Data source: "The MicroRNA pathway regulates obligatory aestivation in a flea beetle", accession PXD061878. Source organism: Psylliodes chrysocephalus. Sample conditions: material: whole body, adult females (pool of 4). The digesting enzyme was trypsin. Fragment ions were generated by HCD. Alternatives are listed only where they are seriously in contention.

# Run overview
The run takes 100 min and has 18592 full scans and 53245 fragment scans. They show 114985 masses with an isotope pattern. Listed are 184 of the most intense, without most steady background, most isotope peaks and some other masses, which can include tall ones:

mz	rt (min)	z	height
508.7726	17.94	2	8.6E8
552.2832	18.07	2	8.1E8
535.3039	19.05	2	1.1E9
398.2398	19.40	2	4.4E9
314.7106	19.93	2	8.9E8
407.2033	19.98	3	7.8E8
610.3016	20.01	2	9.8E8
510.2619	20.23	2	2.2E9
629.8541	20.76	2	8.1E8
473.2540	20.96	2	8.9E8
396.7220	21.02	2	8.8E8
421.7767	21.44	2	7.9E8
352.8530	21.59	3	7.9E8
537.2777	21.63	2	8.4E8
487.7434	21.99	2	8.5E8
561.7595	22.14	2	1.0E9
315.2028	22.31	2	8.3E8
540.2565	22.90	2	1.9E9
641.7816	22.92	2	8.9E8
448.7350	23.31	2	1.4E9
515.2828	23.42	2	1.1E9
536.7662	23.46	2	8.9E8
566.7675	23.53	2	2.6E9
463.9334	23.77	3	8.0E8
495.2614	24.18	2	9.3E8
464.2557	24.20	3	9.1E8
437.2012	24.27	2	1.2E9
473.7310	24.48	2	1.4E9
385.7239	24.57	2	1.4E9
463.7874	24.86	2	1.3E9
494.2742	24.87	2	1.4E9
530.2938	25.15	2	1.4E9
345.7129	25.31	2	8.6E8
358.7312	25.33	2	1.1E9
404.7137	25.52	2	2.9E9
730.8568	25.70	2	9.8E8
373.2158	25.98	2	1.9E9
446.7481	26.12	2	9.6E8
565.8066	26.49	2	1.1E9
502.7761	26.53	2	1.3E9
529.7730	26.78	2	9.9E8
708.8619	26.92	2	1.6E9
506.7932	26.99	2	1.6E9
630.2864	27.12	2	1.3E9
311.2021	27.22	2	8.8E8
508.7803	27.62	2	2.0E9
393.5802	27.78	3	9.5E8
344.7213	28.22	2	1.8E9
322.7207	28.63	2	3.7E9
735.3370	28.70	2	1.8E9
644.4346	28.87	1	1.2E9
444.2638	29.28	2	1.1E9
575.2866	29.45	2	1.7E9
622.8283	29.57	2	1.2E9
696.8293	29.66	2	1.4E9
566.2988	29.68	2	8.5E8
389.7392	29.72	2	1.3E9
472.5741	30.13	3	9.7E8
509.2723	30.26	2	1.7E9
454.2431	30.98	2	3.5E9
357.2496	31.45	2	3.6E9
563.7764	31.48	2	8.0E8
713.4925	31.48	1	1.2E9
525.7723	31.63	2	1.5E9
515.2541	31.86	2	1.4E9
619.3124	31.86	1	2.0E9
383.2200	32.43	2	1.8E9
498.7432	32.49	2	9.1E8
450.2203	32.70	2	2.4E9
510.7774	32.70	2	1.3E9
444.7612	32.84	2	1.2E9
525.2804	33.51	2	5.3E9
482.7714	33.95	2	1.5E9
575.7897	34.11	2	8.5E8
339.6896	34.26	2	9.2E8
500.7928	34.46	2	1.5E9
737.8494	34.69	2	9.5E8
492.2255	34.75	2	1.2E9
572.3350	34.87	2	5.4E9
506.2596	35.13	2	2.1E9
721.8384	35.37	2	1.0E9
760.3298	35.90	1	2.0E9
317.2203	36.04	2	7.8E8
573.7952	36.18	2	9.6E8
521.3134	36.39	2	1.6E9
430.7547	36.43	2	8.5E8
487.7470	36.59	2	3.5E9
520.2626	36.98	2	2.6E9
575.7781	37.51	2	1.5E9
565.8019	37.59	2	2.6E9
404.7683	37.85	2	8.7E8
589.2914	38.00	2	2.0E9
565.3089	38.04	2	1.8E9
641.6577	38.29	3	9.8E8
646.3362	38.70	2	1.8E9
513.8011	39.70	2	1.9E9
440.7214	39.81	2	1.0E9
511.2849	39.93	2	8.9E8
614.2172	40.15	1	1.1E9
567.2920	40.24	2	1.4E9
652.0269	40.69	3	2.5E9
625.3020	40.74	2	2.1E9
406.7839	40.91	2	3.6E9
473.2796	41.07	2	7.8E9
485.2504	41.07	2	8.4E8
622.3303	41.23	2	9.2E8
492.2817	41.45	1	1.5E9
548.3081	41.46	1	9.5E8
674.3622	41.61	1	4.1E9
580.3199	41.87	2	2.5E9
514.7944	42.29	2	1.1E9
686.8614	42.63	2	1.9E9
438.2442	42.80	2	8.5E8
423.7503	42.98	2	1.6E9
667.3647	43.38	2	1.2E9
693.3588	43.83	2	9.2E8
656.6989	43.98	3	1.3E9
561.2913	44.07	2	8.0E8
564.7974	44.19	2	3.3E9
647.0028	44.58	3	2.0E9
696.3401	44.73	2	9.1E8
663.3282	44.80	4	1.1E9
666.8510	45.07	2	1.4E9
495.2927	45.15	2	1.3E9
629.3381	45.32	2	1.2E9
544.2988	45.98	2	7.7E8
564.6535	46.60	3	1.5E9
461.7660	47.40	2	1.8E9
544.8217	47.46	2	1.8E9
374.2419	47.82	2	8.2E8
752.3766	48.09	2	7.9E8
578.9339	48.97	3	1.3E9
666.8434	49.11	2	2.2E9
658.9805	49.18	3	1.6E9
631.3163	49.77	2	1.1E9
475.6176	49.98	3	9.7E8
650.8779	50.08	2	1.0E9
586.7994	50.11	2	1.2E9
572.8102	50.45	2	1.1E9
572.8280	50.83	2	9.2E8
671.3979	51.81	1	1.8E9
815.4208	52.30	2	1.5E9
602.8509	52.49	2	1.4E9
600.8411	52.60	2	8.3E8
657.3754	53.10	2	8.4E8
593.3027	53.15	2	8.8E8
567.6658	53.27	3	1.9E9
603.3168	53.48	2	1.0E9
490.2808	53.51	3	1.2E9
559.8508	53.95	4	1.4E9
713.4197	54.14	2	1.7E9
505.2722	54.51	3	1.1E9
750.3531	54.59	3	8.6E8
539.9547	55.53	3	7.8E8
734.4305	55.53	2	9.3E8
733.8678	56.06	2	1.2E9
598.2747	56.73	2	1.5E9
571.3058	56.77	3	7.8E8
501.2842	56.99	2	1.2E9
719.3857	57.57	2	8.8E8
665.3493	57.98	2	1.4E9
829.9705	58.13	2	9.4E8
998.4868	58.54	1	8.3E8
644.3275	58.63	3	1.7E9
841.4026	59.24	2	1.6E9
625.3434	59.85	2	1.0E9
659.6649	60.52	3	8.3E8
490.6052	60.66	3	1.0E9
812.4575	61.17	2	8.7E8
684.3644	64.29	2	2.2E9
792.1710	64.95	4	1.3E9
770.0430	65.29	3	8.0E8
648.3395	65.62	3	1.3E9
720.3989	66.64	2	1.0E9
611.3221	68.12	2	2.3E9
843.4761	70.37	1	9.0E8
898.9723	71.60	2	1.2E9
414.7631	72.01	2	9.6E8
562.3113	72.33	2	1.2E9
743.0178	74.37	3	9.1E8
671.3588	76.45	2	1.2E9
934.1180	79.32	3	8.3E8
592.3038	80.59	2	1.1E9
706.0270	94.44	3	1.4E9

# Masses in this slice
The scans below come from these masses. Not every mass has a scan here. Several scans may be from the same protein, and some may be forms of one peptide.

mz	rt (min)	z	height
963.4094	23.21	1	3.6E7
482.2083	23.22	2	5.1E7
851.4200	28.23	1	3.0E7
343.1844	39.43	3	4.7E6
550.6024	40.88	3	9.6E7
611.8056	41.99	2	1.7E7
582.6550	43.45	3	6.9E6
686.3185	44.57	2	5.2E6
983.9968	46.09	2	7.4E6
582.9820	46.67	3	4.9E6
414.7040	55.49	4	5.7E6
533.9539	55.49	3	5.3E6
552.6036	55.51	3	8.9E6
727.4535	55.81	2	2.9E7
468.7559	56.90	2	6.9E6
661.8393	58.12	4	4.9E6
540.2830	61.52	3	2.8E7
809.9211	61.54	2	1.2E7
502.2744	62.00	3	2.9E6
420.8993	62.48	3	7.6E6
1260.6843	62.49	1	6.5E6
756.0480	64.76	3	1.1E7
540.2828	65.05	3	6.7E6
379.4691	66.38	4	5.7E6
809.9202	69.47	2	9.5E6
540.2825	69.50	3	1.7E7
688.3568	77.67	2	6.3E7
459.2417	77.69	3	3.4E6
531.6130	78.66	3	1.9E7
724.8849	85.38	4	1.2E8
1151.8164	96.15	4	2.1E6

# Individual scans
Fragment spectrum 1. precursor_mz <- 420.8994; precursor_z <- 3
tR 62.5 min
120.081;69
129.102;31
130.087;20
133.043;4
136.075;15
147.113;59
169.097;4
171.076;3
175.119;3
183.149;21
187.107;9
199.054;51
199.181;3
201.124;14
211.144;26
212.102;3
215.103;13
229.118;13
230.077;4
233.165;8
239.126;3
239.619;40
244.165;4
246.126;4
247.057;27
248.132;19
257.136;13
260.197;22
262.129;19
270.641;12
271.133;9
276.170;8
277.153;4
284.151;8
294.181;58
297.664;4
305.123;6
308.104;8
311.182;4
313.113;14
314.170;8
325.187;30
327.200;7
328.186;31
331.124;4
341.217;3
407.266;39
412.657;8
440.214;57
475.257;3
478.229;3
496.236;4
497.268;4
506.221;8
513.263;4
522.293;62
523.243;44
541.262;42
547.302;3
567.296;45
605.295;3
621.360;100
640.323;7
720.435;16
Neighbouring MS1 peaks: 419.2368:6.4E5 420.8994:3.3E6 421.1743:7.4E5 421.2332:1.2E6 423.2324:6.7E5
Interpretation: PLNDTVVDLFK, probability 99%
Peak labels: {"imm F": 120.081, "y1-H2O": 129.102, "y1-NH3": 130.087, "y1": 147.113, "a2": 183.149, "int VD-CO": 187.107, "int TV": 201.124, "b2": 211.144, "int VD": 215.103, "int DL": 229.118, "int ND": 230.077, "y2-H2O": 276.170, "y2-NH3": 277.153, "y2": 294.181, "y5 2+": 311.182, "int NDT-H2O": 313.113, "int VVD": 314.170, "b3": 325.187, "int VDL": 328.186, "int NDT": 331.124, "y3": 407.266, "b4": 440.214, "int VDLF": 475.257, "a5": 513.263, "y4": 522.293, "b5": 541.262, "y5": 621.360, "y6": 720.435}

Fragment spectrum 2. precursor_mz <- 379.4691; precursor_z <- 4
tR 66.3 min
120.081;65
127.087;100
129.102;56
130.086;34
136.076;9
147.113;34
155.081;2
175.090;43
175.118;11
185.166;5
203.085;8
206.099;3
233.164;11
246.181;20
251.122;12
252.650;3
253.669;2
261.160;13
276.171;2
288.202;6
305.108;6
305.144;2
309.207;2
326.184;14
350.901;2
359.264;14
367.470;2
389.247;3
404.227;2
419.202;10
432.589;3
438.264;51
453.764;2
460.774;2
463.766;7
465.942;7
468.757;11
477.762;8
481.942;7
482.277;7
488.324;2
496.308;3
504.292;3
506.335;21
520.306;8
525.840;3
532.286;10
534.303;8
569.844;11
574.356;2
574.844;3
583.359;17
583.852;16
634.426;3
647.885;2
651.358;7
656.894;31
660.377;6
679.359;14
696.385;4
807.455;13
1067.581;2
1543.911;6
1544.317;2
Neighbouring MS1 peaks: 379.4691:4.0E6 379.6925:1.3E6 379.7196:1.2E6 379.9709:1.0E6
Interpretation: AMFDRLFKFLVK, probability 99%
Peak labels: {"imm F": 120.081, "y1-H2O": 129.102, "y1-NH3": 130.086, "y1": 147.113, "a2": 175.090, "b2": 203.085, "int LF-CO": 233.164, "y2": 246.181, "y4 2+": 253.669, "int LF": 261.160, "int FK": 276.171, "y5-NH3 2+": 309.207, "y8 3+": 350.901, "y3": 359.264, "y9 3+": 389.247, "int FDR": 419.202, "y10 3+": 438.264, "y11 3+": 481.942, "y11 3+ 13C": 482.277, "y4-H2O": 488.324, "y4": 506.335, "y8 2+": 525.840, "int FDRL": 532.286, "y9-H2O 2+": 574.356, "y9-NH3 2+": 574.844, "y9 2+": 583.359, "y5": 634.426, "y10-H2O 2+": 647.885, "y10 2+": 656.894}

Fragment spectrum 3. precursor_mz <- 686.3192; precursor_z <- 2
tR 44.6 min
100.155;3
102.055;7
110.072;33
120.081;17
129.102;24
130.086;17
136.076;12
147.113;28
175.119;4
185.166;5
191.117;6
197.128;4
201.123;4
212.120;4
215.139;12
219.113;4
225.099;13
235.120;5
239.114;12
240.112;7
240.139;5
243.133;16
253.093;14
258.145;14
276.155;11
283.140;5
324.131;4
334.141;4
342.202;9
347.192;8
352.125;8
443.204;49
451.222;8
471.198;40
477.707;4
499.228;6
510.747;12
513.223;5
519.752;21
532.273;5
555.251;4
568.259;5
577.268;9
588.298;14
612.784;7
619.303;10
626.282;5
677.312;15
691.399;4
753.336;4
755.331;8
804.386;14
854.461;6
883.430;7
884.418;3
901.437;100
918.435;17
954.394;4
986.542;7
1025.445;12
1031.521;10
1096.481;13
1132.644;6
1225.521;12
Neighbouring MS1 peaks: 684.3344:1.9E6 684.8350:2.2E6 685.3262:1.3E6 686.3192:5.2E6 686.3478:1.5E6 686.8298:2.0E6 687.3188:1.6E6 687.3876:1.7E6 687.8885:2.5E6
Interpretation: FADHPGQSGGAAEK, probability 99%
Peak labels: {"imm E": 102.055, "imm H": 110.072, "imm F": 120.081, "y1-H2O": 129.102, "y1-NH3": 130.086, "y1": 147.113, "a2": 191.117, "b2": 219.113, "int DH-CO": 225.099, "int HP": 235.120, "int DH": 253.093, "y2-H2O": 258.145, "y2": 276.155, "int PGQ": 283.140, "int ADH": 324.131, "b3": 334.141, "y3": 347.192, "a4": 443.204, "y10 2+": 451.222, "b4": 471.198, "b10 2+": 477.707, "y11-H2O 2+": 510.747, "b11 2+": 513.223, "y11 2+": 519.752, "y6": 532.273, "y12 2+": 577.268, "y13 2+": 612.784, "y7": 619.303, "precursor-H2O 2+": 677.312, "b7": 753.336, "y9": 804.386, "y10-H2O": 883.430, "y10-NH3": 884.418, "y10": 901.437, "b11": 1025.445, "b12": 1096.481, "b13": 1225.521}

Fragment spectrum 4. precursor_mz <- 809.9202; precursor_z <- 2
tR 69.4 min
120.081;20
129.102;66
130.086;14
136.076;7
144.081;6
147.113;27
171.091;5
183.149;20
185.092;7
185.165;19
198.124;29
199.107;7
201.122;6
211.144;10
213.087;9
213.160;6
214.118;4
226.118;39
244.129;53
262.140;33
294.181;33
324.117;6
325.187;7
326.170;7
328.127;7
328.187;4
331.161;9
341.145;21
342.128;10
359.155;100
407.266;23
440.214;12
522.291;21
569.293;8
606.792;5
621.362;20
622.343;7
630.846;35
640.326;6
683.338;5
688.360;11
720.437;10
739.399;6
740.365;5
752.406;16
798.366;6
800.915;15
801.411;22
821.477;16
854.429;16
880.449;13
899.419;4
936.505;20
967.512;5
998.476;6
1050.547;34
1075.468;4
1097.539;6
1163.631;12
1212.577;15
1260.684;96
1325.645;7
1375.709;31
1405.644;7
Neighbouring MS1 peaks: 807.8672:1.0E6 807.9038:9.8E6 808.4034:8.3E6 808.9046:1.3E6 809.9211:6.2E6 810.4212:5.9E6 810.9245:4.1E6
Against scan 1, the neutral mass is about 358.15 Da heavier. The peaks in common include scan 1's y1, y2, y3, y4 and y5. Moved by the same mass: scan 1's b2 to 569.293 (b5 here), b3 to 683.338 (b6 here), b4 to 798.366 (b7 here), b5 to 899.419 (b8 here).
Interpretation: N(deam)KDPLNDTVVDLFK, probability 99%
Peak labels: {"imm F": 120.081, "y1-H2O": 129.102, "y1-NH3": 130.086, "y1": 147.113, "int PL-CO": 183.149, "int DP-CO": 185.092, "int TV": 201.122, "int PL": 211.144, "int DP": 213.087, "b2-H2O": 226.118, "b2": 244.129, "y2": 294.181, "int PLN": 325.187, "int DPL": 326.170, "int VDL": 328.187, "a3": 331.161, "b3-H2O": 341.145, "b3-NH3": 342.128, "b3": 359.155, "y3": 407.266, "int DPLN": 440.214, "y4": 522.291, "b5": 569.293, "b11 2+": 606.792, "y5": 621.362, "y11 2+": 630.846, "int PLNDTV": 640.326, "b6": 683.338, "y12 2+": 688.360, "y13 2+": 752.406, "b7": 798.366, "precursor-H2O 2+": 800.915, "precursor-NH3 2+": 801.411, "y7": 821.477, "b8": 899.419, "y8": 936.505, "b9": 998.476, "y9": 1050.547, "b10": 1097.539, "y10": 1163.631, "b11": 1212.577, "y11": 1260.684, "y12": 1375.709}

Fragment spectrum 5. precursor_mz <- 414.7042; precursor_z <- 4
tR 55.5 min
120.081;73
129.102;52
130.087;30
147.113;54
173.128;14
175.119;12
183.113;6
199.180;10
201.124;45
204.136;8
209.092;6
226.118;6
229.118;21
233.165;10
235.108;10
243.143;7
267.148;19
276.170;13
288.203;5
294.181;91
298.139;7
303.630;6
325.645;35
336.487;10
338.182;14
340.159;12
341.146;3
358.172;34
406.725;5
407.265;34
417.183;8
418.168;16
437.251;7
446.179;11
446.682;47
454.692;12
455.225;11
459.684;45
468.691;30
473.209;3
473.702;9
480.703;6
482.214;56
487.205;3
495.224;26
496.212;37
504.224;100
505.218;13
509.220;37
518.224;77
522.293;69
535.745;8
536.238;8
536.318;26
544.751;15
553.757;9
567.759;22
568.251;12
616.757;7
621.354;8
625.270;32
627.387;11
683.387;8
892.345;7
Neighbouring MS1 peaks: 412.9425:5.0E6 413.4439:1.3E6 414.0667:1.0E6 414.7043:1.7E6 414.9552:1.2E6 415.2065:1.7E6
Compared with scan 4, this peptide measures about 36.96 Da heavier. The peaks in common include scan 4's y1, y2, y3, y4 and y5. Moved by the same mass, divided by the ion's charge: scan 4's b11 2+ to 625.270.
Interpretation: NKDPLNDTVVDLFK plus a calcium ion in place of two protons (+37.947 Da), site not determined, probability 90%
Peak labels: {"imm F": 120.081, "y1-H2O": 129.102, "y1-NH3": 130.087, "y1": 147.113, "int TV-CO": 173.128, "int TV-H2O": 183.113, "int TV": 201.124, "y3 2+": 204.136, "b2-NH3": 226.118, "int DL": 229.118, "b2": 243.143, "y2-H2O": 276.170, "y2": 294.181, "b3-H2O": 340.159, "b3-NH3": 341.146, "b3": 358.172, "y3": 407.265, "b7 2+": 418.168, "b4": 455.225, "b8-H2O 2+": 459.684, "b8 2+": 468.691, "b9-H2O 2+": 509.220, "b9 2+": 518.224, "y4": 522.293, "y9-H2O 2+": 535.745, "y9-NH3 2+": 536.238, "y9 2+": 544.751, "b10 2+": 567.759, "b11-NH3 2+": 616.757, "y5": 621.354, "b11 2+": 625.270}

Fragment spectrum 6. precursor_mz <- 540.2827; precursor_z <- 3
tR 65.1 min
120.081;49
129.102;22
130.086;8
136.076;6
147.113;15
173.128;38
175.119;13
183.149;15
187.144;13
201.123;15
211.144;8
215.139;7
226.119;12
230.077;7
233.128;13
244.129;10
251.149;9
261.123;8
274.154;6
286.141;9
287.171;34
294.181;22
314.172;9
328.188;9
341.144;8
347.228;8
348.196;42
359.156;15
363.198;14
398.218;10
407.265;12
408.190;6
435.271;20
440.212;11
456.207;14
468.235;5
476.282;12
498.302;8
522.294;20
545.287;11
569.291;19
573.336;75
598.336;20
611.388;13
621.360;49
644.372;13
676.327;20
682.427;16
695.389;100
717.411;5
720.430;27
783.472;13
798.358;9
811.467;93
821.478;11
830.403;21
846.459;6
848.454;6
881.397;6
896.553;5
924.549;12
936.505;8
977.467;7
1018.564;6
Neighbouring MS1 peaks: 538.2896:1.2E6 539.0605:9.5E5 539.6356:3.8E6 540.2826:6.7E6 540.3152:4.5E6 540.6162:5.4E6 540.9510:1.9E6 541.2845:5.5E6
Same neutral mass as scan 4, at another charge, but 4 min earlier. Recurring here: scan 4's b7, y1, y2, y3, y4, y5, y7 and y8.
Interpretation: N(deam)KDPLNDTVVDLFK, probability 98%
Peak labels: {"imm F": 120.081, "y1-H2O": 129.102, "y1-NH3": 130.086, "y1": 147.113, "b2-H2O": 226.119, "b2": 244.129, "y2": 294.181, "int VVD": 314.172, "int VDL": 328.188, "b3-H2O": 341.144, "b3": 359.156, "y3": 407.265, "int DPLN": 440.212, "b4": 456.207, "y4": 522.294, "b5": 569.291, "y5": 621.360, "y6": 720.430, "b7": 798.358, "y7": 821.478, "b8-H2O": 881.397, "y8": 936.505}

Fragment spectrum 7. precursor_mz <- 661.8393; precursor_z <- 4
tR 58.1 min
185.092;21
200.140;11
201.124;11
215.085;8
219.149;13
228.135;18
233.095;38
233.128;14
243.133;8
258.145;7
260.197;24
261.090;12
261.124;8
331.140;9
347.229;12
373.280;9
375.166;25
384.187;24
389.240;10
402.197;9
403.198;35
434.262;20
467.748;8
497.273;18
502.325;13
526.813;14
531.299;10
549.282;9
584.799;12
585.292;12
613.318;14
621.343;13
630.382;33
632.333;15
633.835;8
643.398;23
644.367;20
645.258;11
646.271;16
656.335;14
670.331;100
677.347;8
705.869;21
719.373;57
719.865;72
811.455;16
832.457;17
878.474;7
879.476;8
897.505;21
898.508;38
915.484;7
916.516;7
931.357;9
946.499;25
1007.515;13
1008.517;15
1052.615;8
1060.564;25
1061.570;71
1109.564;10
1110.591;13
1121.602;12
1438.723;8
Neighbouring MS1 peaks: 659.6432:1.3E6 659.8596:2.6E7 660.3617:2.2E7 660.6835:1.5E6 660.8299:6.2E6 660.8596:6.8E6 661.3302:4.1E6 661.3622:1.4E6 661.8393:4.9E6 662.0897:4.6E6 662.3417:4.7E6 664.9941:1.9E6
Interpretation: VAAHFTLGHYAGNVPYNISGWLEK, probability 99%
Peak labels: {"y2-H2O": 258.145, "int SGW": 331.140, "int PYN": 375.166, "y3": 389.240, "b9 2+": 467.748, "b10 2+": 549.282, "b11 2+": 584.799, "b13 2+": 670.331, "y6": 719.373, "b14 2+": 719.865, "y7": 832.457, "y8": 946.499, "y9": 1109.564, "b14": 1438.723}

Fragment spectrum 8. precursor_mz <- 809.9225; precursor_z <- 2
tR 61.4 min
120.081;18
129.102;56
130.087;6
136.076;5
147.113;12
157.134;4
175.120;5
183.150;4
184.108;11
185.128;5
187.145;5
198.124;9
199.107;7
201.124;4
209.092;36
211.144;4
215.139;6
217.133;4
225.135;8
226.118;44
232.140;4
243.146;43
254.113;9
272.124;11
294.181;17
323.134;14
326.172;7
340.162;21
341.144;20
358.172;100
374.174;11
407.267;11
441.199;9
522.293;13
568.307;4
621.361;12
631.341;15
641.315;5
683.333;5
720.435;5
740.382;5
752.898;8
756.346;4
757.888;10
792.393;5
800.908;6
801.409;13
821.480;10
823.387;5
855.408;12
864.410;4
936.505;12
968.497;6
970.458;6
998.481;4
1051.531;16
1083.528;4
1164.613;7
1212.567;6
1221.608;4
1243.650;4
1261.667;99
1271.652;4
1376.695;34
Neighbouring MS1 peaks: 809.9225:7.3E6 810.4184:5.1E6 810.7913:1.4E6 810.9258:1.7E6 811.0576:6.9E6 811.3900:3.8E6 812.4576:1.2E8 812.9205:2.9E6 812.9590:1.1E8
The same neutral mass as scan 6, at another charge, but 4 min earlier. A modification may sit on another residue here, which would move the fragments between the two sites. Recurring here: that scan's y1, y2, y3, y4, y5, y6, y7 and y8.
Interpretation: NKDPLN(deam)DTVVDLFK, probability 99%
Peak labels: {"imm F": 120.081, "y1-H2O": 129.102, "y1-NH3": 130.087, "y1": 147.113, "int PL-CO": 183.150, "int TV": 201.124, "int PL": 211.144, "b2-H2O": 225.135, "b2-NH3": 226.118, "b2": 243.146, "y2": 294.181, "int DPL": 326.172, "b3-H2O": 340.162, "b3-NH3": 341.144, "b3": 358.172, "y3": 407.267, "b8-H2O 2+": 441.199, "y4": 522.293, "b5": 568.307, "y5": 621.361, "y11 2+": 631.341, "int PLN(deam)DTV": 641.315, "b6": 683.333, "y6": 720.435, "y13 2+": 752.898, "precursor-H2O 2+": 800.908, "precursor-NH3 2+": 801.409, "y7": 821.480, "y8": 936.505, "b9": 998.481, "y9": 1051.531, "y10": 1164.613, "b11": 1212.567, "y11-H2O": 1243.650, "y11": 1261.667, "y12": 1376.695}

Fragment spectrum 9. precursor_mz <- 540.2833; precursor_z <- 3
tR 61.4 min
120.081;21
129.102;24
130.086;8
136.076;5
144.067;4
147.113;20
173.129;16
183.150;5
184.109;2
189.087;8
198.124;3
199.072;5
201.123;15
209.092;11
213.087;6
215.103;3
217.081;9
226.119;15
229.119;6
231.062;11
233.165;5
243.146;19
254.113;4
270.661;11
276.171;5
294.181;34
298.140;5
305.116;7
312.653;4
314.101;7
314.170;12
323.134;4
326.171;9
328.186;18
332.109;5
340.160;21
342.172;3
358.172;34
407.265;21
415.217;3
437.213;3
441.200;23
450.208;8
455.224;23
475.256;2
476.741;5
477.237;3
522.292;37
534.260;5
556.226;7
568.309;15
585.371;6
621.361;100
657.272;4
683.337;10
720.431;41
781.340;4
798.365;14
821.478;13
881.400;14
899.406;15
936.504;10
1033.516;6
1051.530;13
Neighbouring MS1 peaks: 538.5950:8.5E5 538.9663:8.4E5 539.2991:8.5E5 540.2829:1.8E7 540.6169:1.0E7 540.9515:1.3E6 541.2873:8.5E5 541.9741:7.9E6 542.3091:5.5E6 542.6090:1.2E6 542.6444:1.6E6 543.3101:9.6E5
Same precursor as scan 6, but 4 min earlier. A modification may sit on another residue here, which would move the fragments between the two sites. Shared peaks include that scan's y1, y2, y3, y4, y5, y6, y7 and y8.
Interpretation: NKDPLN(deam)DTVVDLFK, probability 99%
Peak labels: {"imm F": 120.081, "y1-H2O": 129.102, "y1-NH3": 130.086, "y1": 147.113, "int TV-CO": 173.129, "int DT-CO": 189.087, "int DT-H2O": 199.072, "int TV": 201.123, "int DP": 213.087, "int VD": 215.103, "int DT": 217.081, "b2-NH3": 226.119, "int LN(deam)": 229.119, "int N(deam)D": 231.062, "b2": 243.146, "y2-H2O": 276.171, "y2": 294.181, "int N(deam)DT-H2O": 314.101, "int VVD": 314.170, "int DPL": 326.171, "int VDL": 328.186, "int N(deam)DT": 332.109, "b3-H2O": 340.160, "b6 2+": 342.172, "b3": 358.172, "y3": 407.265, "int DTVV": 415.217, "b4-H2O": 437.213, "b8-H2O 2+": 441.200, "b8 2+": 450.208, "b4": 455.224, "int VDLF": 475.256, "y4": 522.292, "b5": 568.309, "y5": 621.361, "b6": 683.337, "y6": 720.431, "b7-NH3": 781.340, "b7": 798.365, "y7": 821.478, "b8-H2O": 881.400, "b8": 899.406, "y8": 936.504, "y9-H2O": 1033.516, "y9": 1051.530}

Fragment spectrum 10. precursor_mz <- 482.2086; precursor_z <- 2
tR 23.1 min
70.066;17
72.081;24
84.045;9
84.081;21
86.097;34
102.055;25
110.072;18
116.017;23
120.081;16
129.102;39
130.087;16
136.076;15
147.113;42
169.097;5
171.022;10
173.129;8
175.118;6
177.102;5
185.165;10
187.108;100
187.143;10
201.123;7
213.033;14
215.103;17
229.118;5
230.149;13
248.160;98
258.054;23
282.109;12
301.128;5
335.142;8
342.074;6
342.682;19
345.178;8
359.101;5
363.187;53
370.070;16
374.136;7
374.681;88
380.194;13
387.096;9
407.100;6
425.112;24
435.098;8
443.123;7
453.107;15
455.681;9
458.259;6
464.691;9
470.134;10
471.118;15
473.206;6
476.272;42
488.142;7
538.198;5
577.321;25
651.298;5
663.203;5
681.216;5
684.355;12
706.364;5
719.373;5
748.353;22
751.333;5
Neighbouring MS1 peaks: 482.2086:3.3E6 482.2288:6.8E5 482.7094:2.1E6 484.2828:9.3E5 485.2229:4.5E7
Interpretation: C(cam)N(-nh3)ETLDTK, probability 90%
Peak labels: {"imm E-H2O": 84.045, "imm K-NH3": 84.081, "imm L/I": 86.097, "imm E": 102.055, "y1-H2O": 129.102, "y1-NH3": 130.087, "y1": 147.113, "y2-H2O": 230.149, "y2": 248.160, "b2": 258.054, "y3-H2O": 345.178, "a3": 359.101, "y3": 363.187, "b3-NH3": 370.070, "b3": 387.096, "y4-H2O": 458.259, "b4-H2O": 470.134, "b4-NH3": 471.118, "precursor-H2O 2+": 473.206, "y4": 476.272, "b4": 488.142, "y5": 577.321, "y6": 706.364}

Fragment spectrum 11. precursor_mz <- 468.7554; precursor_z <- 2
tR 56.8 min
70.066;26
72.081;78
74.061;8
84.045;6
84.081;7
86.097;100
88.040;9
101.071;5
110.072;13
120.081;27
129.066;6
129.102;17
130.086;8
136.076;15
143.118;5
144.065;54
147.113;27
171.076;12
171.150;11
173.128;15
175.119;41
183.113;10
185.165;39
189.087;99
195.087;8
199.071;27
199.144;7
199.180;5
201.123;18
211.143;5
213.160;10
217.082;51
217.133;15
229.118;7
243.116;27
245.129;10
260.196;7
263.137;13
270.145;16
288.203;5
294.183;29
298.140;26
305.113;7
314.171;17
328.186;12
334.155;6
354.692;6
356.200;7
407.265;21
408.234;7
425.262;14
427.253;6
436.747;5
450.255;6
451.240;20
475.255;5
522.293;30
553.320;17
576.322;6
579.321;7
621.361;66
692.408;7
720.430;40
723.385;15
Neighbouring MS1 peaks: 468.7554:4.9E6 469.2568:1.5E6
Relative to scan 1, this peptide measures about 324.18 Da lighter. The peaks in common include that scan's y1, y2, y3, y4, y5 and y6. Shifted by that mass: scan 1's b5 to 217.082 (b2 here).
Interpretation: DTVVDLFK, probability 99%
Peak labels: {"imm V": 72.081, "imm T": 74.061, "imm K-NH3": 84.081, "imm L/I": 86.097, "a1": 88.040, "imm F": 120.081, "y1-H2O": 129.102, "y1-NH3": 130.086, "y1": 147.113, "int VV-CO": 171.150, "int TV-CO": 173.128, "int TV-H2O": 183.113, "a2": 189.087, "b2-H2O": 199.071, "int VV": 199.144, "int TV": 201.123, "b2": 217.082, "int DL": 229.118, "y2": 294.183, "b3-H2O": 298.140, "int VVD": 314.171, "int VDL": 328.186, "y3": 407.265, "int VVDL": 427.253, "int VDLF": 475.255, "y4": 522.293, "y5": 621.361, "y6": 720.430}

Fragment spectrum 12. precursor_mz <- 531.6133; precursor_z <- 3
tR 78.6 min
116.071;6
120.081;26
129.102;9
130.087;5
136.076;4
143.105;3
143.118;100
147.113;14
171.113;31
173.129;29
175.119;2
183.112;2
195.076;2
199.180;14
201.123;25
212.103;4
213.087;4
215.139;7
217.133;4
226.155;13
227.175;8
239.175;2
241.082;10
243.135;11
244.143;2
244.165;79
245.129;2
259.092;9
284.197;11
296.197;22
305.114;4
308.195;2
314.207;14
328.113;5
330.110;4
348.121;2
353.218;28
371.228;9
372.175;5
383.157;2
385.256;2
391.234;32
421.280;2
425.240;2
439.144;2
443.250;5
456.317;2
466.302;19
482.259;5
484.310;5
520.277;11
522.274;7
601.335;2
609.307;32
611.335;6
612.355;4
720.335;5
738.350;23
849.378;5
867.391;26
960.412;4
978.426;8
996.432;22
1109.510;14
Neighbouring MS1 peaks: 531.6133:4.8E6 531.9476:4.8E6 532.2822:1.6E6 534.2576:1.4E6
Interpretation: GILSILEEESMFPK, probability 99%
Peak labels: {"imm F": 120.081, "y1-H2O": 129.102, "y1-NH3": 130.087, "a2": 143.118, "y1": 147.113, "b2": 171.113, "int LS-CO": 173.129, "int LS-H2O": 183.112, "int IL-CO": 199.180, "int LS": 201.123, "int LE-CO": 215.139, "int FP-CO": 217.133, "y2-H2O": 226.155, "int IL": 227.175, "int EE-H2O": 241.082, "int LE": 243.135, "y2": 244.165, "int FP": 245.129, "int EE": 259.092, "b3": 284.197, "int ILS-H2O": 296.197, "int ILS": 314.207, "int ESM-H2O": 330.110, "int ESM": 348.121, "b4-H2O": 353.218, "b4": 371.228, "int LEE": 372.175, "y3": 391.234, "int SILE": 443.250, "a5": 456.317, "b5-H2O": 466.302, "b5": 484.310, "y4": 522.274, "y5": 609.307, "y6-H2O": 720.335, "y6": 738.350, "y7-H2O": 849.378, "y7": 867.391, "y8-H2O": 978.426, "y8": 996.432, "y9": 1109.510}

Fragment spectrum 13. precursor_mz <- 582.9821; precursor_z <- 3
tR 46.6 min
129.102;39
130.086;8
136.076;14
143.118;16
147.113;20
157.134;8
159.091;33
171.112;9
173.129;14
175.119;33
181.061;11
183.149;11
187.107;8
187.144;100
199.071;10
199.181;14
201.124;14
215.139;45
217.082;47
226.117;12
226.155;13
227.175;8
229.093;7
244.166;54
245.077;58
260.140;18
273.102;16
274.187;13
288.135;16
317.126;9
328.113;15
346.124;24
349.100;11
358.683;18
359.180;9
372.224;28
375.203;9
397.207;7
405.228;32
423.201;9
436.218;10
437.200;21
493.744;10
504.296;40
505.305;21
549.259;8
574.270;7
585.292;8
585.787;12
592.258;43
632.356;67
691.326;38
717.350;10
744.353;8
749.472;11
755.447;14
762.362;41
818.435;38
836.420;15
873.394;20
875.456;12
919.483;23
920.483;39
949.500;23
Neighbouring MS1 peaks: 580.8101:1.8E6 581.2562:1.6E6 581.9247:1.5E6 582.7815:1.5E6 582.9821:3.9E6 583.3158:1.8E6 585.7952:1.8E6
Interpretation: NKDPLN(deam)DTVVDLFKK, probability 30%; else N(deam)KDPLNDTVVDLFKK, probability 10%; else KISAESSPKISAESSPK with an M+1 precursor, probability 5%
Peak labels (first sequence): {"y1-H2O": 129.102, "y1-NH3": 130.086, "y1": 147.113, "b2-NH3": 226.117}

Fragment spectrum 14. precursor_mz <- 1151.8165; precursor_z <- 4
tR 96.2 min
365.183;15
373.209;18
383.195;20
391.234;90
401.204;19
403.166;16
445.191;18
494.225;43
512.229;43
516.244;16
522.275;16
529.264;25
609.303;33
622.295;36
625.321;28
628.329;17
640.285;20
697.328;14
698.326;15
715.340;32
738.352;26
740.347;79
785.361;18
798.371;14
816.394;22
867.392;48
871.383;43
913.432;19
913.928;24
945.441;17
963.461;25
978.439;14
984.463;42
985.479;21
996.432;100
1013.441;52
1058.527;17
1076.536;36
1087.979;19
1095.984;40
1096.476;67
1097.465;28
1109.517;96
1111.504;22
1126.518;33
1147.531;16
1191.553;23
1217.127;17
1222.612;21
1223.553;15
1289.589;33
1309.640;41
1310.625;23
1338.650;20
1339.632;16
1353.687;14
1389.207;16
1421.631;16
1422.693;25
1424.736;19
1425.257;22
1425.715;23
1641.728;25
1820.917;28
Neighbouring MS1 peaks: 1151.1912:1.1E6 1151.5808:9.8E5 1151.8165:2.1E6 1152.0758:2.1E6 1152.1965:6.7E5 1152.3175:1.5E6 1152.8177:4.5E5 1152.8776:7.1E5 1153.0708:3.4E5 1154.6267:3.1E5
Interpretation: TEGIQWTFIDFGMDLAAC(cam)IELIEKPMGILSILEEESMFPK with an M+2 precursor, probability 99%
Peak labels: {"a4": 373.209, "b4-H2O": 383.195, "y3": 391.234, "b4": 401.204, "int C(cam)IE": 403.166, "b5-NH3": 512.229, "y4": 522.275, "b5": 529.264, "y5": 609.303, "b6-H2O": 697.328, "b6-NH3": 698.326, "b6": 715.340, "y6": 738.352, "b7-H2O": 798.371, "b7": 816.394, "y7": 867.392, "b8-H2O": 945.441, "b8": 963.461, "y8-H2O": 978.439, "y8": 996.432, "b9-H2O": 1058.527, "b9": 1076.536, "y9": 1109.517, "b10": 1191.553, "y21 2+": 1217.127, "y10": 1222.612, "y11": 1309.640, "b11": 1338.650, "y23 2+": 1353.687, "y24 2+": 1389.207, "y12": 1422.693, "y25 2+": 1424.736, "b14": 1641.728, "y16": 1820.917}

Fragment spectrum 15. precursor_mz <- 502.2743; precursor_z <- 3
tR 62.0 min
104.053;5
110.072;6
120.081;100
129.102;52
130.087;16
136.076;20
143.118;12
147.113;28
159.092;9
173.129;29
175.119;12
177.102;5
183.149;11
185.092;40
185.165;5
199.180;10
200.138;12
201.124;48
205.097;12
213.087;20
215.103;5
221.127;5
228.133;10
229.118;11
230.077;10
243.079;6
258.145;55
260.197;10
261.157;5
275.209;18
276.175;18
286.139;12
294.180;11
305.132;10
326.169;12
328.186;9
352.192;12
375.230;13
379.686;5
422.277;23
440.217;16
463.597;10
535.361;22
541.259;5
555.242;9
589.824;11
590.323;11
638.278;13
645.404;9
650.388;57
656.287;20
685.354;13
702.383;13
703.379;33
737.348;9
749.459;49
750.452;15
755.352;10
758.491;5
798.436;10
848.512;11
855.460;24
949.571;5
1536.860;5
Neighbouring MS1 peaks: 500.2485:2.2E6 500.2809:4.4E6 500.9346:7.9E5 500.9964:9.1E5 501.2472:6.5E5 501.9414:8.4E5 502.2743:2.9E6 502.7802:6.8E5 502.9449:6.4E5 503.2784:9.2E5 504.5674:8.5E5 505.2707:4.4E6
Interpretation: DPLNDTVVDLFKK with an M+1 precursor, probability 98%
Peak labels: {"imm F": 120.081, "y1-H2O": 129.102, "y1-NH3": 130.087, "y1": 147.113, "int TV-CO": 173.129, "a2": 185.092, "int LN-CO": 200.138, "int TV": 201.124, "b2": 213.087, "int VD": 215.103, "int LN": 228.133, "int DL": 229.118, "int ND": 230.077, "y2": 275.209, "b3": 326.169, "int VDL": 328.186, "y6 2+": 375.230, "y3": 422.277, "b4": 440.217, "y12 3+": 463.597, "y4": 535.361, "int PLNDT": 541.259, "b5": 555.242, "y10 2+": 589.824, "y10 2+ 13C": 590.323, "b6-H2O": 638.278, "y5": 650.388, "b6": 656.287, "b7-H2O": 737.348, "y6": 749.459, "b7": 755.352, "y7": 848.512, "y8": 949.571}

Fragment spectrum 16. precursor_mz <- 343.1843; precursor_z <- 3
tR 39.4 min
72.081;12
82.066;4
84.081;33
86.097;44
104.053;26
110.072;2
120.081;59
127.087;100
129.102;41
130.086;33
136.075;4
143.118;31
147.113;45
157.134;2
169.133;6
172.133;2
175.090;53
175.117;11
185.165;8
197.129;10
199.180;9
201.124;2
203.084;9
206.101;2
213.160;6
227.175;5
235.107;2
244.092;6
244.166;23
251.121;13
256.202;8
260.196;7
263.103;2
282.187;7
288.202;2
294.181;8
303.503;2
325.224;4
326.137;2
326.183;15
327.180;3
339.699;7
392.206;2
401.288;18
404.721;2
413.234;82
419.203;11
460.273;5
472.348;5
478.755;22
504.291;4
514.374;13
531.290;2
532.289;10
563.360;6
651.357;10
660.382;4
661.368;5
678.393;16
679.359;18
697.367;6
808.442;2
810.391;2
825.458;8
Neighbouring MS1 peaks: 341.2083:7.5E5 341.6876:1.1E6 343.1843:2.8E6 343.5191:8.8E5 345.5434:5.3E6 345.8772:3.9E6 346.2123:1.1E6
Against scan 2, this peptide measures about 487.32 Da lighter. The peaks in common include scan 2's b2 and y1. Moved by the same mass, divided by the ion's charge: scan 2's y8 2+ to 282.187 (y4 2+ here), y9 2+ to 339.699 (y5 2+ here), y10 2+ to 413.234 (y6 2+ here).
Interpretation: AMFDRLFK, probability 99%
Peak labels: {"imm K-NH3": 84.081, "imm L/I": 86.097, "imm M": 104.053, "imm F": 120.081, "y1-H2O": 129.102, "y1-NH3": 130.086, "y1": 147.113, "a2": 175.090, "b2": 203.084, "int FD-CO": 235.107, "int FD": 263.103, "y4 2+": 282.187, "y2": 294.181, "y5 2+": 339.699, "y6-NH3 2+": 404.721, "y6 2+": 413.234, "int FDR": 419.203, "y7 2+": 478.755, "int FDRL": 532.289, "y4": 563.360, "y5-H2O": 660.382, "y5-NH3": 661.368, "y5": 678.393, "y6-NH3": 808.442, "y6": 825.458}

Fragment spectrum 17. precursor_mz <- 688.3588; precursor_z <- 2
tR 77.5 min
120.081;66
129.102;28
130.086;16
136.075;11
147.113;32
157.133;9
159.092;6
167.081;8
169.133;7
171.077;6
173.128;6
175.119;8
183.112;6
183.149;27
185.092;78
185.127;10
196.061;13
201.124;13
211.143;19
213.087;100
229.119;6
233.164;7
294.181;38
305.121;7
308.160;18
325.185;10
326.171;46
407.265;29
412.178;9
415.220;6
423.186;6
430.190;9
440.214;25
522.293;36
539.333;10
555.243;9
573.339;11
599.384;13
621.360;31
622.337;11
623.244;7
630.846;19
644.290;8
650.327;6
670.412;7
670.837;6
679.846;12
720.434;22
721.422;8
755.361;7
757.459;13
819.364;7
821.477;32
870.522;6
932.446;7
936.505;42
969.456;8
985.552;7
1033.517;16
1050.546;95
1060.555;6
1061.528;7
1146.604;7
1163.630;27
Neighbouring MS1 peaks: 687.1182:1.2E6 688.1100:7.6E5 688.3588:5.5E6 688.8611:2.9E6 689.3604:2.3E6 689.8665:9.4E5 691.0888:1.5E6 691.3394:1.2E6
Against scan 1, this peptide measures about 115.03 Da heavier. The peaks in common include scan 1's y1, y2, y3, y4, y5 and y6. Moved by the same mass: that scan's b2 to 326.171 (b3 here), b3 to 440.214 (b4 here), b4 to 555.243 (b5 here).
Interpretation: DPLNDTVVDLFK, probability 99%
Peak labels: {"imm F": 120.081, "y1-H2O": 129.102, "y1-NH3": 130.086, "y1": 147.113, "int TV-CO": 173.128, "int TV-H2O": 183.112, "int PL-CO": 183.149, "a2": 185.092, "int TV": 201.124, "int PL": 211.143, "b2": 213.087, "int DL": 229.119, "y2": 294.181, "b3-H2O": 308.160, "int PLN": 325.185, "b3": 326.171, "y3": 407.265, "int DTVV": 415.220, "b4-NH3": 423.186, "b4": 440.214, "y4": 522.293, "b5": 555.243, "y5": 621.360, "y11-NH3 2+": 622.337, "y11 2+": 630.846, "precursor-NH3 2+": 679.846, "y6": 720.434, "b7": 755.361, "y7": 821.477, "y8": 936.505, "b9": 969.456, "y9-NH3": 1033.517, "y9": 1050.546, "y10-NH3": 1146.604, "y10": 1163.630}

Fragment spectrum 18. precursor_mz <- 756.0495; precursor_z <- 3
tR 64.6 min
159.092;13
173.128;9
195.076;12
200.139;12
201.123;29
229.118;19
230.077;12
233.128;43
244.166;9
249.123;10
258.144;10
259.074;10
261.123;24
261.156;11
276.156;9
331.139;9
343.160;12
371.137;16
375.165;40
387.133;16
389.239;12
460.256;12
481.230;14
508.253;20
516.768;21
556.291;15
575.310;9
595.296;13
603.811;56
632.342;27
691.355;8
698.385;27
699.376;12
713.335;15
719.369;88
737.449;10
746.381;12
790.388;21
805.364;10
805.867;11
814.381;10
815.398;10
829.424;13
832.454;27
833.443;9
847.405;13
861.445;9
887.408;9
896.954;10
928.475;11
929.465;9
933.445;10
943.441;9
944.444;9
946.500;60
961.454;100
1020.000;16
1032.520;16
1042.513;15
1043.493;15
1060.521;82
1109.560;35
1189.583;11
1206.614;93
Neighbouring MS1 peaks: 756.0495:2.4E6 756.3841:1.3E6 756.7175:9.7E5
Relative to scan 7, this peptide measures about 378.20 Da lighter. The peaks in common include scan 7's y3, y6, y7, y8 and y9. Moved by the same mass, divided by the ion's charge: that scan's b13 2+ to 481.230 (b9 2+ here), b14 to 1060.521 (b10 here).
Interpretation: FTLGHYAGNVPYNISGWLEK, probability 99%
Peak labels: {"imm W": 159.092, "int IS-CO": 173.128, "int IS": 201.123, "int PY-CO": 233.128, "b2": 249.123, "y2-H2O": 258.144, "int PY": 261.123, "y2": 276.156, "int SGW": 331.139, "int PYN": 375.165, "y3": 389.239, "b9 2+": 481.230, "b5": 556.291, "y10-NH3 2+": 595.296, "y10 2+": 603.811, "y5": 632.342, "y6": 719.369, "b7": 790.388, "y7": 832.454, "b8": 847.405, "y8-NH3": 929.465, "b9-H2O": 943.441, "b9-H2O 13C": 944.444, "y8": 946.500, "b9": 961.454, "a10": 1032.520, "b10-H2O": 1042.513, "b10-NH3": 1043.493, "b10": 1060.521, "y9": 1109.560, "y10-NH3": 1189.583, "y10": 1206.614}

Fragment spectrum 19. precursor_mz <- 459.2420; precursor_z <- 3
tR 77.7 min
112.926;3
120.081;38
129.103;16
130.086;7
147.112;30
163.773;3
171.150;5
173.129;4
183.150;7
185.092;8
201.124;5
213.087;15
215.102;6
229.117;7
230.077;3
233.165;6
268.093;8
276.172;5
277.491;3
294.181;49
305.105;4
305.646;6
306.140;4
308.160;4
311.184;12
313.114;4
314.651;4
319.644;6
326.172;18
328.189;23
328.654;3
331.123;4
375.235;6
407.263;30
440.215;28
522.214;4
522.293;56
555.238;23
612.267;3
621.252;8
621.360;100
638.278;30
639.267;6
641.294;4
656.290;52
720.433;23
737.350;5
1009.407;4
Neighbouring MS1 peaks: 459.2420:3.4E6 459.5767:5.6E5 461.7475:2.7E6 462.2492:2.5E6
The same neutral mass as scan 17, in a different charge state and at about the same time. Recurring here: scan 17's b4, b5, y1, y2, y3, y4, y5 and y6.
Interpretation: DPLNDTVVDLFK, probability 99%
Peak labels: {"imm F": 120.081, "y1-H2O": 129.103, "y1-NH3": 130.086, "y1": 147.112, "int TV-CO": 173.129, "a2": 185.092, "int TV": 201.124, "b2": 213.087, "int VD": 215.102, "int DL": 229.117, "int ND": 230.077, "y2-H2O": 276.172, "y2": 294.181, "b3-H2O": 308.160, "y5 2+": 311.184, "int NDT-H2O": 313.114, "b3": 326.172, "int VDL": 328.189, "int NDT": 331.123, "y3": 407.263, "b4": 440.215, "y4": 522.293, "b5": 555.238, "y5": 621.360, "b6-H2O": 638.278, "b6-NH3": 639.267, "b6": 656.290, "y6": 720.433, "b7-H2O": 737.350}

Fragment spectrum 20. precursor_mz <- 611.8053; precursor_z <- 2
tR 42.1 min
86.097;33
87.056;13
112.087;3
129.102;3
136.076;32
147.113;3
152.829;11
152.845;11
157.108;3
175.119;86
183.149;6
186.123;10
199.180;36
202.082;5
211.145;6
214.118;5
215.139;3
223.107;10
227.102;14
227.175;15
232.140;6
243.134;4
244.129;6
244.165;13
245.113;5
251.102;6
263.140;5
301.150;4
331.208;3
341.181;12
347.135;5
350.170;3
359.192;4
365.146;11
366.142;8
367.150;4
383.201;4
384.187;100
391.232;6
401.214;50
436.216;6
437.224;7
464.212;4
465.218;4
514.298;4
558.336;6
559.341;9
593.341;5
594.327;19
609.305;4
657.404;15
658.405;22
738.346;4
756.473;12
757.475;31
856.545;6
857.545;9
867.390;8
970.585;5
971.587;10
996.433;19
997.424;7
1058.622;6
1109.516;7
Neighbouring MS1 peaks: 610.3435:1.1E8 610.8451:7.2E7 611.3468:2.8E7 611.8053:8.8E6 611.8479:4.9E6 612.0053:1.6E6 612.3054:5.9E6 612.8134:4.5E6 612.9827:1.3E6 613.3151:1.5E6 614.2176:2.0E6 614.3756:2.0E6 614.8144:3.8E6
Relative to scan 12, the neutral mass is about 370.22 Da lighter. Recurring here: that scan's y1, y2, y3, y5, y6, y7, y8 and y9.
Interpretation: ILEEESMFPK, probability 98%
Peak labels: {"imm L/I": 86.097, "y1-H2O": 129.102, "y1": 147.113, "a2": 199.180, "b2": 227.175, "y2": 244.165, "y3": 391.232, "y5": 609.305, "y6": 738.346, "y7": 867.390, "y8": 996.433, "y9": 1109.516}

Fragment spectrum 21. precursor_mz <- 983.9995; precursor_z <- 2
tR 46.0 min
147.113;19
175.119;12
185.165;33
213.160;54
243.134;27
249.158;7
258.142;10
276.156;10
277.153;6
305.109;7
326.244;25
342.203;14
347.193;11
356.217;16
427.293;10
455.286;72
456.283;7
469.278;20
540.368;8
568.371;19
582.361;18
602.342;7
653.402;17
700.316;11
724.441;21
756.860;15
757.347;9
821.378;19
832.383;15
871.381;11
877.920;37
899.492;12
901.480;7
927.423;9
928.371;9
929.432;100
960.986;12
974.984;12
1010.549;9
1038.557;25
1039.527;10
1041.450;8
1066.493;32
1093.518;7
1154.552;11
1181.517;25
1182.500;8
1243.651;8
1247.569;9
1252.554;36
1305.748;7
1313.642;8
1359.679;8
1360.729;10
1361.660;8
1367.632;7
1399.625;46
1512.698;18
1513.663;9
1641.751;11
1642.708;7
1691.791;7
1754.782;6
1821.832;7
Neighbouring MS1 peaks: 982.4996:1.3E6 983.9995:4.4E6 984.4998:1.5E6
Compared with scan 3, the neutral mass is about 595.36 Da heavier. Shared peaks include scan 3's y1, y2 and y3.
Interpretation: LVIEIFADHPGQS(fo)GGAAEK, probability 80%
Peak labels: {"y1": 147.113, "a2": 185.165, "b2": 213.160, "int IE": 243.134, "y2-H2O": 258.142, "y2": 276.156, "b3": 326.244, "int VIE": 342.203, "y3": 347.193, "int IEI": 356.217, "a4": 427.293, "b4": 455.286, "b5": 568.371, "y14 2+": 700.316, "y15 2+": 756.860, "y8-H2O": 757.347, "y16 2+": 821.378, "y9": 832.383, "y17 2+": 877.920, "y10": 929.432, "precursor-H2O 2+": 974.984, "b9": 1038.557, "y11": 1066.493, "y12": 1181.517, "y13": 1252.554, "y14": 1399.625, "y15": 1512.698, "y16": 1641.751}

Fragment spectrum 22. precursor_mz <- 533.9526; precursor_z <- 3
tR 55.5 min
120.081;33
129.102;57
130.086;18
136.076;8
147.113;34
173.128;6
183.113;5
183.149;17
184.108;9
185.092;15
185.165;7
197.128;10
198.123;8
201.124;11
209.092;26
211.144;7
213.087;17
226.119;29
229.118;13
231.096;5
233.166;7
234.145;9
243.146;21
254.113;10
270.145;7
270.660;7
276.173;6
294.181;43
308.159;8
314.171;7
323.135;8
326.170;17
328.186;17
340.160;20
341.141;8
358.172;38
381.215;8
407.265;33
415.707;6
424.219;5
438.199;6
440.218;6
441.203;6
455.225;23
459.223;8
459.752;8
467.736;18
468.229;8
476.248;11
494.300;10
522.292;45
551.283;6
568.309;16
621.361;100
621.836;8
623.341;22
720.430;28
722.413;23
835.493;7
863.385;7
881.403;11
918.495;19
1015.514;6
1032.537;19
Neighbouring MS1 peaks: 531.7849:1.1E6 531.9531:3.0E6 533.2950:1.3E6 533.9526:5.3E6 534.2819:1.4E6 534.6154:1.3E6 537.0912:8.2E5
Relative to scan 4, the neutral mass is about 18.99 Da lighter. Shared peaks include scan 4's y1, y2, y3, y4 and y5.
Interpretation: NKDPLND(-h2o)TVVDLFK, probability 60%; else NKDPLNDT(-h2o)VVDLFK, probability 25%
Peak labels (first sequence): {"imm F": 120.081, "y1-H2O": 129.102, "y1-NH3": 130.086, "y1": 147.113, "int TV-CO": 173.128, "int TV-H2O": 183.113, "int PL-CO": 183.149, "int DP-CO": 185.092, "int TV": 201.124, "int PL": 211.144, "int DP": 213.087, "b2-NH3": 226.119, "int DL": 229.118, "b2": 243.146, "y2-H2O": 276.173, "y2": 294.181, "int VVD": 314.171, "int DPL": 326.170, "int VDL": 328.186, "b3-H2O": 340.160, "b3": 358.172, "y3": 407.265, "b4-NH3": 438.199, "b4": 455.225, "y8 2+": 459.752, "y4": 522.292, "b5-NH3": 551.283, "b5": 568.309, "y5": 621.361, "y11 2+": 621.836, "y6": 720.430, "b8-NH3": 863.385, "y8": 918.495, "y9-NH3": 1015.514, "y9": 1032.537}

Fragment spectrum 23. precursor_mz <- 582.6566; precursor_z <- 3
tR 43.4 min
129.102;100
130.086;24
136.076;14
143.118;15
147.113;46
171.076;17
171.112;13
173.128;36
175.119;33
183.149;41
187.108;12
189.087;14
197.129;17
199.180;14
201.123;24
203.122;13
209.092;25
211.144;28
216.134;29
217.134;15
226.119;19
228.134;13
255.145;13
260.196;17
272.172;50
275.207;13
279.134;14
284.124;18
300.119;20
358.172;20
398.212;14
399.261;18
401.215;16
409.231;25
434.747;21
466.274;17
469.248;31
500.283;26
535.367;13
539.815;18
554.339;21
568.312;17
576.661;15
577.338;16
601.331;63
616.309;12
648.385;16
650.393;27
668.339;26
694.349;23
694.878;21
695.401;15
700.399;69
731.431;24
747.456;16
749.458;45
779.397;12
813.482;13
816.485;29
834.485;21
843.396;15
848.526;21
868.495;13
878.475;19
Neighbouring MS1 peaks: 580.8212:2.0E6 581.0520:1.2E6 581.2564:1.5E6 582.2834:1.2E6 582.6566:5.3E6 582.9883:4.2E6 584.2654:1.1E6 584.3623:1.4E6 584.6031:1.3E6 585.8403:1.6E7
Against scan 8, this peptide measures about 127.12 Da heavier. The peaks in common include that scan's b3, b5 and y1.
Interpretation: NKDPLNDTVVDLFKK, probability 90%
Peak labels: {"y1-H2O": 129.102, "y1-NH3": 130.086, "y1": 147.113, "b3-NH3 2+": 171.076, "b2-NH3": 226.119, "y2": 275.207, "b3": 358.172, "y4": 535.367, "b5": 568.312, "precursor-H2O 3+": 576.661, "y5": 650.393, "y6": 749.458, "y7": 848.526}
Apparently also in the isolation window: LLGHGVAVSPIVTVEPR [z=3] - y1 175.119, y2 272.172, y3 401.215, y4 500.283, y5 601.331, b7 648.385, y6 700.399, b8 747.456, y7 813.482, b9 834.485

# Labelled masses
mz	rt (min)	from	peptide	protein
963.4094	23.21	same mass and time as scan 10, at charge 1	C(cam)N(-nh3)ETLDTK	Myosin heavy chain, muscle (A0A9P0CBR1)
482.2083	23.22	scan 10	C(cam)N(-nh3)ETLDTK	Myosin heavy chain, muscle (A0A9P0CBR1)
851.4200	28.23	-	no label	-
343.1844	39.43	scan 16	AMFDRLFK	Myosin heavy chain, muscle (A0A9P0CBR1)
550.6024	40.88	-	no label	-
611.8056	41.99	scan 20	ILEEESMFPK	Myosin heavy chain, muscle (A0A9P0CBR1)
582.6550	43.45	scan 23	NKDPLNDTVVDLFKK	Myosin heavy chain, muscle (A0A9P0CBR1)
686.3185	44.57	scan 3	FADHPGQSGGAAEK	Myosin heavy chain, muscle (A0A9P0CBR1)
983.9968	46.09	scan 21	LVIEIFADHPGQS(fo)GGAAEK (uncertain)	Myosin heavy chain, muscle (A0A9P0CBR1), if the peptide is right
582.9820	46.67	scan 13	NKDPLN(deam)DTVVDLFKK (only a guess)	Myosin heavy chain, muscle (A0A9P0CBR1), if the peptide is right
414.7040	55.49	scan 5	NKDPLNDTVVDLFK plus a calcium ion in place of two protons (+37.947 Da), site not determined	Myosin heavy chain, muscle (A0A9P0CBR1)
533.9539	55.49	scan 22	NKDPLND(-h2o)TVVDLFK (site uncertain)	Myosin heavy chain, muscle (A0A9P0CBR1)
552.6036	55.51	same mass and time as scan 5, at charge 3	NKDPLNDTVVDLFK plus a calcium ion in place of two protons (+37.947 Da), site not determined	Myosin heavy chain, muscle (A0A9P0CBR1)
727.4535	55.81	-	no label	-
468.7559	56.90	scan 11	DTVVDLFK	Myosin heavy chain, muscle (A0A9P0CBR1)
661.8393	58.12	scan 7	VAAHFTLGHYAGNVPYNISGWLEK	Myosin heavy chain, muscle (A0A9P0CBR1)
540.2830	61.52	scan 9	NKDPLN(deam)DTVVDLFK	Myosin heavy chain, muscle (A0A9P0CBR1)
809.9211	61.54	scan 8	NKDPLN(deam)DTVVDLFK	Myosin heavy chain, muscle (A0A9P0CBR1)
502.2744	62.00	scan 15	DPLNDTVVDLFKK with an M+1 precursor	Myosin heavy chain, muscle (A0A9P0CBR1)
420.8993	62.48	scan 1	PLNDTVVDLFK	Myosin heavy chain, muscle (A0A9P0CBR1)
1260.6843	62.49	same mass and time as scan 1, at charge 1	PLNDTVVDLFK	Myosin heavy chain, muscle (A0A9P0CBR1)
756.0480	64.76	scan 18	FTLGHYAGNVPYNISGWLEK	Myosin heavy chain, muscle (A0A9P0CBR1)
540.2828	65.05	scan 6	N(deam)KDPLNDTVVDLFK	Myosin heavy chain, muscle (A0A9P0CBR1)
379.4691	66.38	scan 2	AMFDRLFKFLVK	Myosin heavy chain, muscle (A0A9P0CBR1)
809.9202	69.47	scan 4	N(deam)KDPLNDTVVDLFK	Myosin heavy chain, muscle (A0A9P0CBR1)
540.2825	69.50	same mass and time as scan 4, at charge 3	N(deam)KDPLNDTVVDLFK	Myosin heavy chain, muscle (A0A9P0CBR1)
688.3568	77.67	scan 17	DPLNDTVVDLFK	Myosin heavy chain, muscle (A0A9P0CBR1)
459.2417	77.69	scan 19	DPLNDTVVDLFK	Myosin heavy chain, muscle (A0A9P0CBR1)
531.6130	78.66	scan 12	GILSILEEESMFPK	Myosin heavy chain, muscle (A0A9P0CBR1)
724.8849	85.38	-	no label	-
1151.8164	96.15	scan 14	TEGIQWTFIDFGMDLAAC(cam)IELIEKPMGILSILEEESMFPK with an M+2 precursor	Myosin heavy chain, muscle (A0A9P0CBR1)

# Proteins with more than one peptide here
- Scans 1, 2, 3, 4, 5, 6, 7, 8, 9, 10, 11, 12, 14, 15, 16, 17, 18, 19, 20, 22 and 23: 15 peptides of Myosin heavy chain, muscle (PSYICH_LOCUS1747, A0A9P0CBR1). These scans cover residues 429-440, 442-449, 502-541, 573-611 and 621-634 of its 1962 residues. Scans 13 and 21 may belong here too.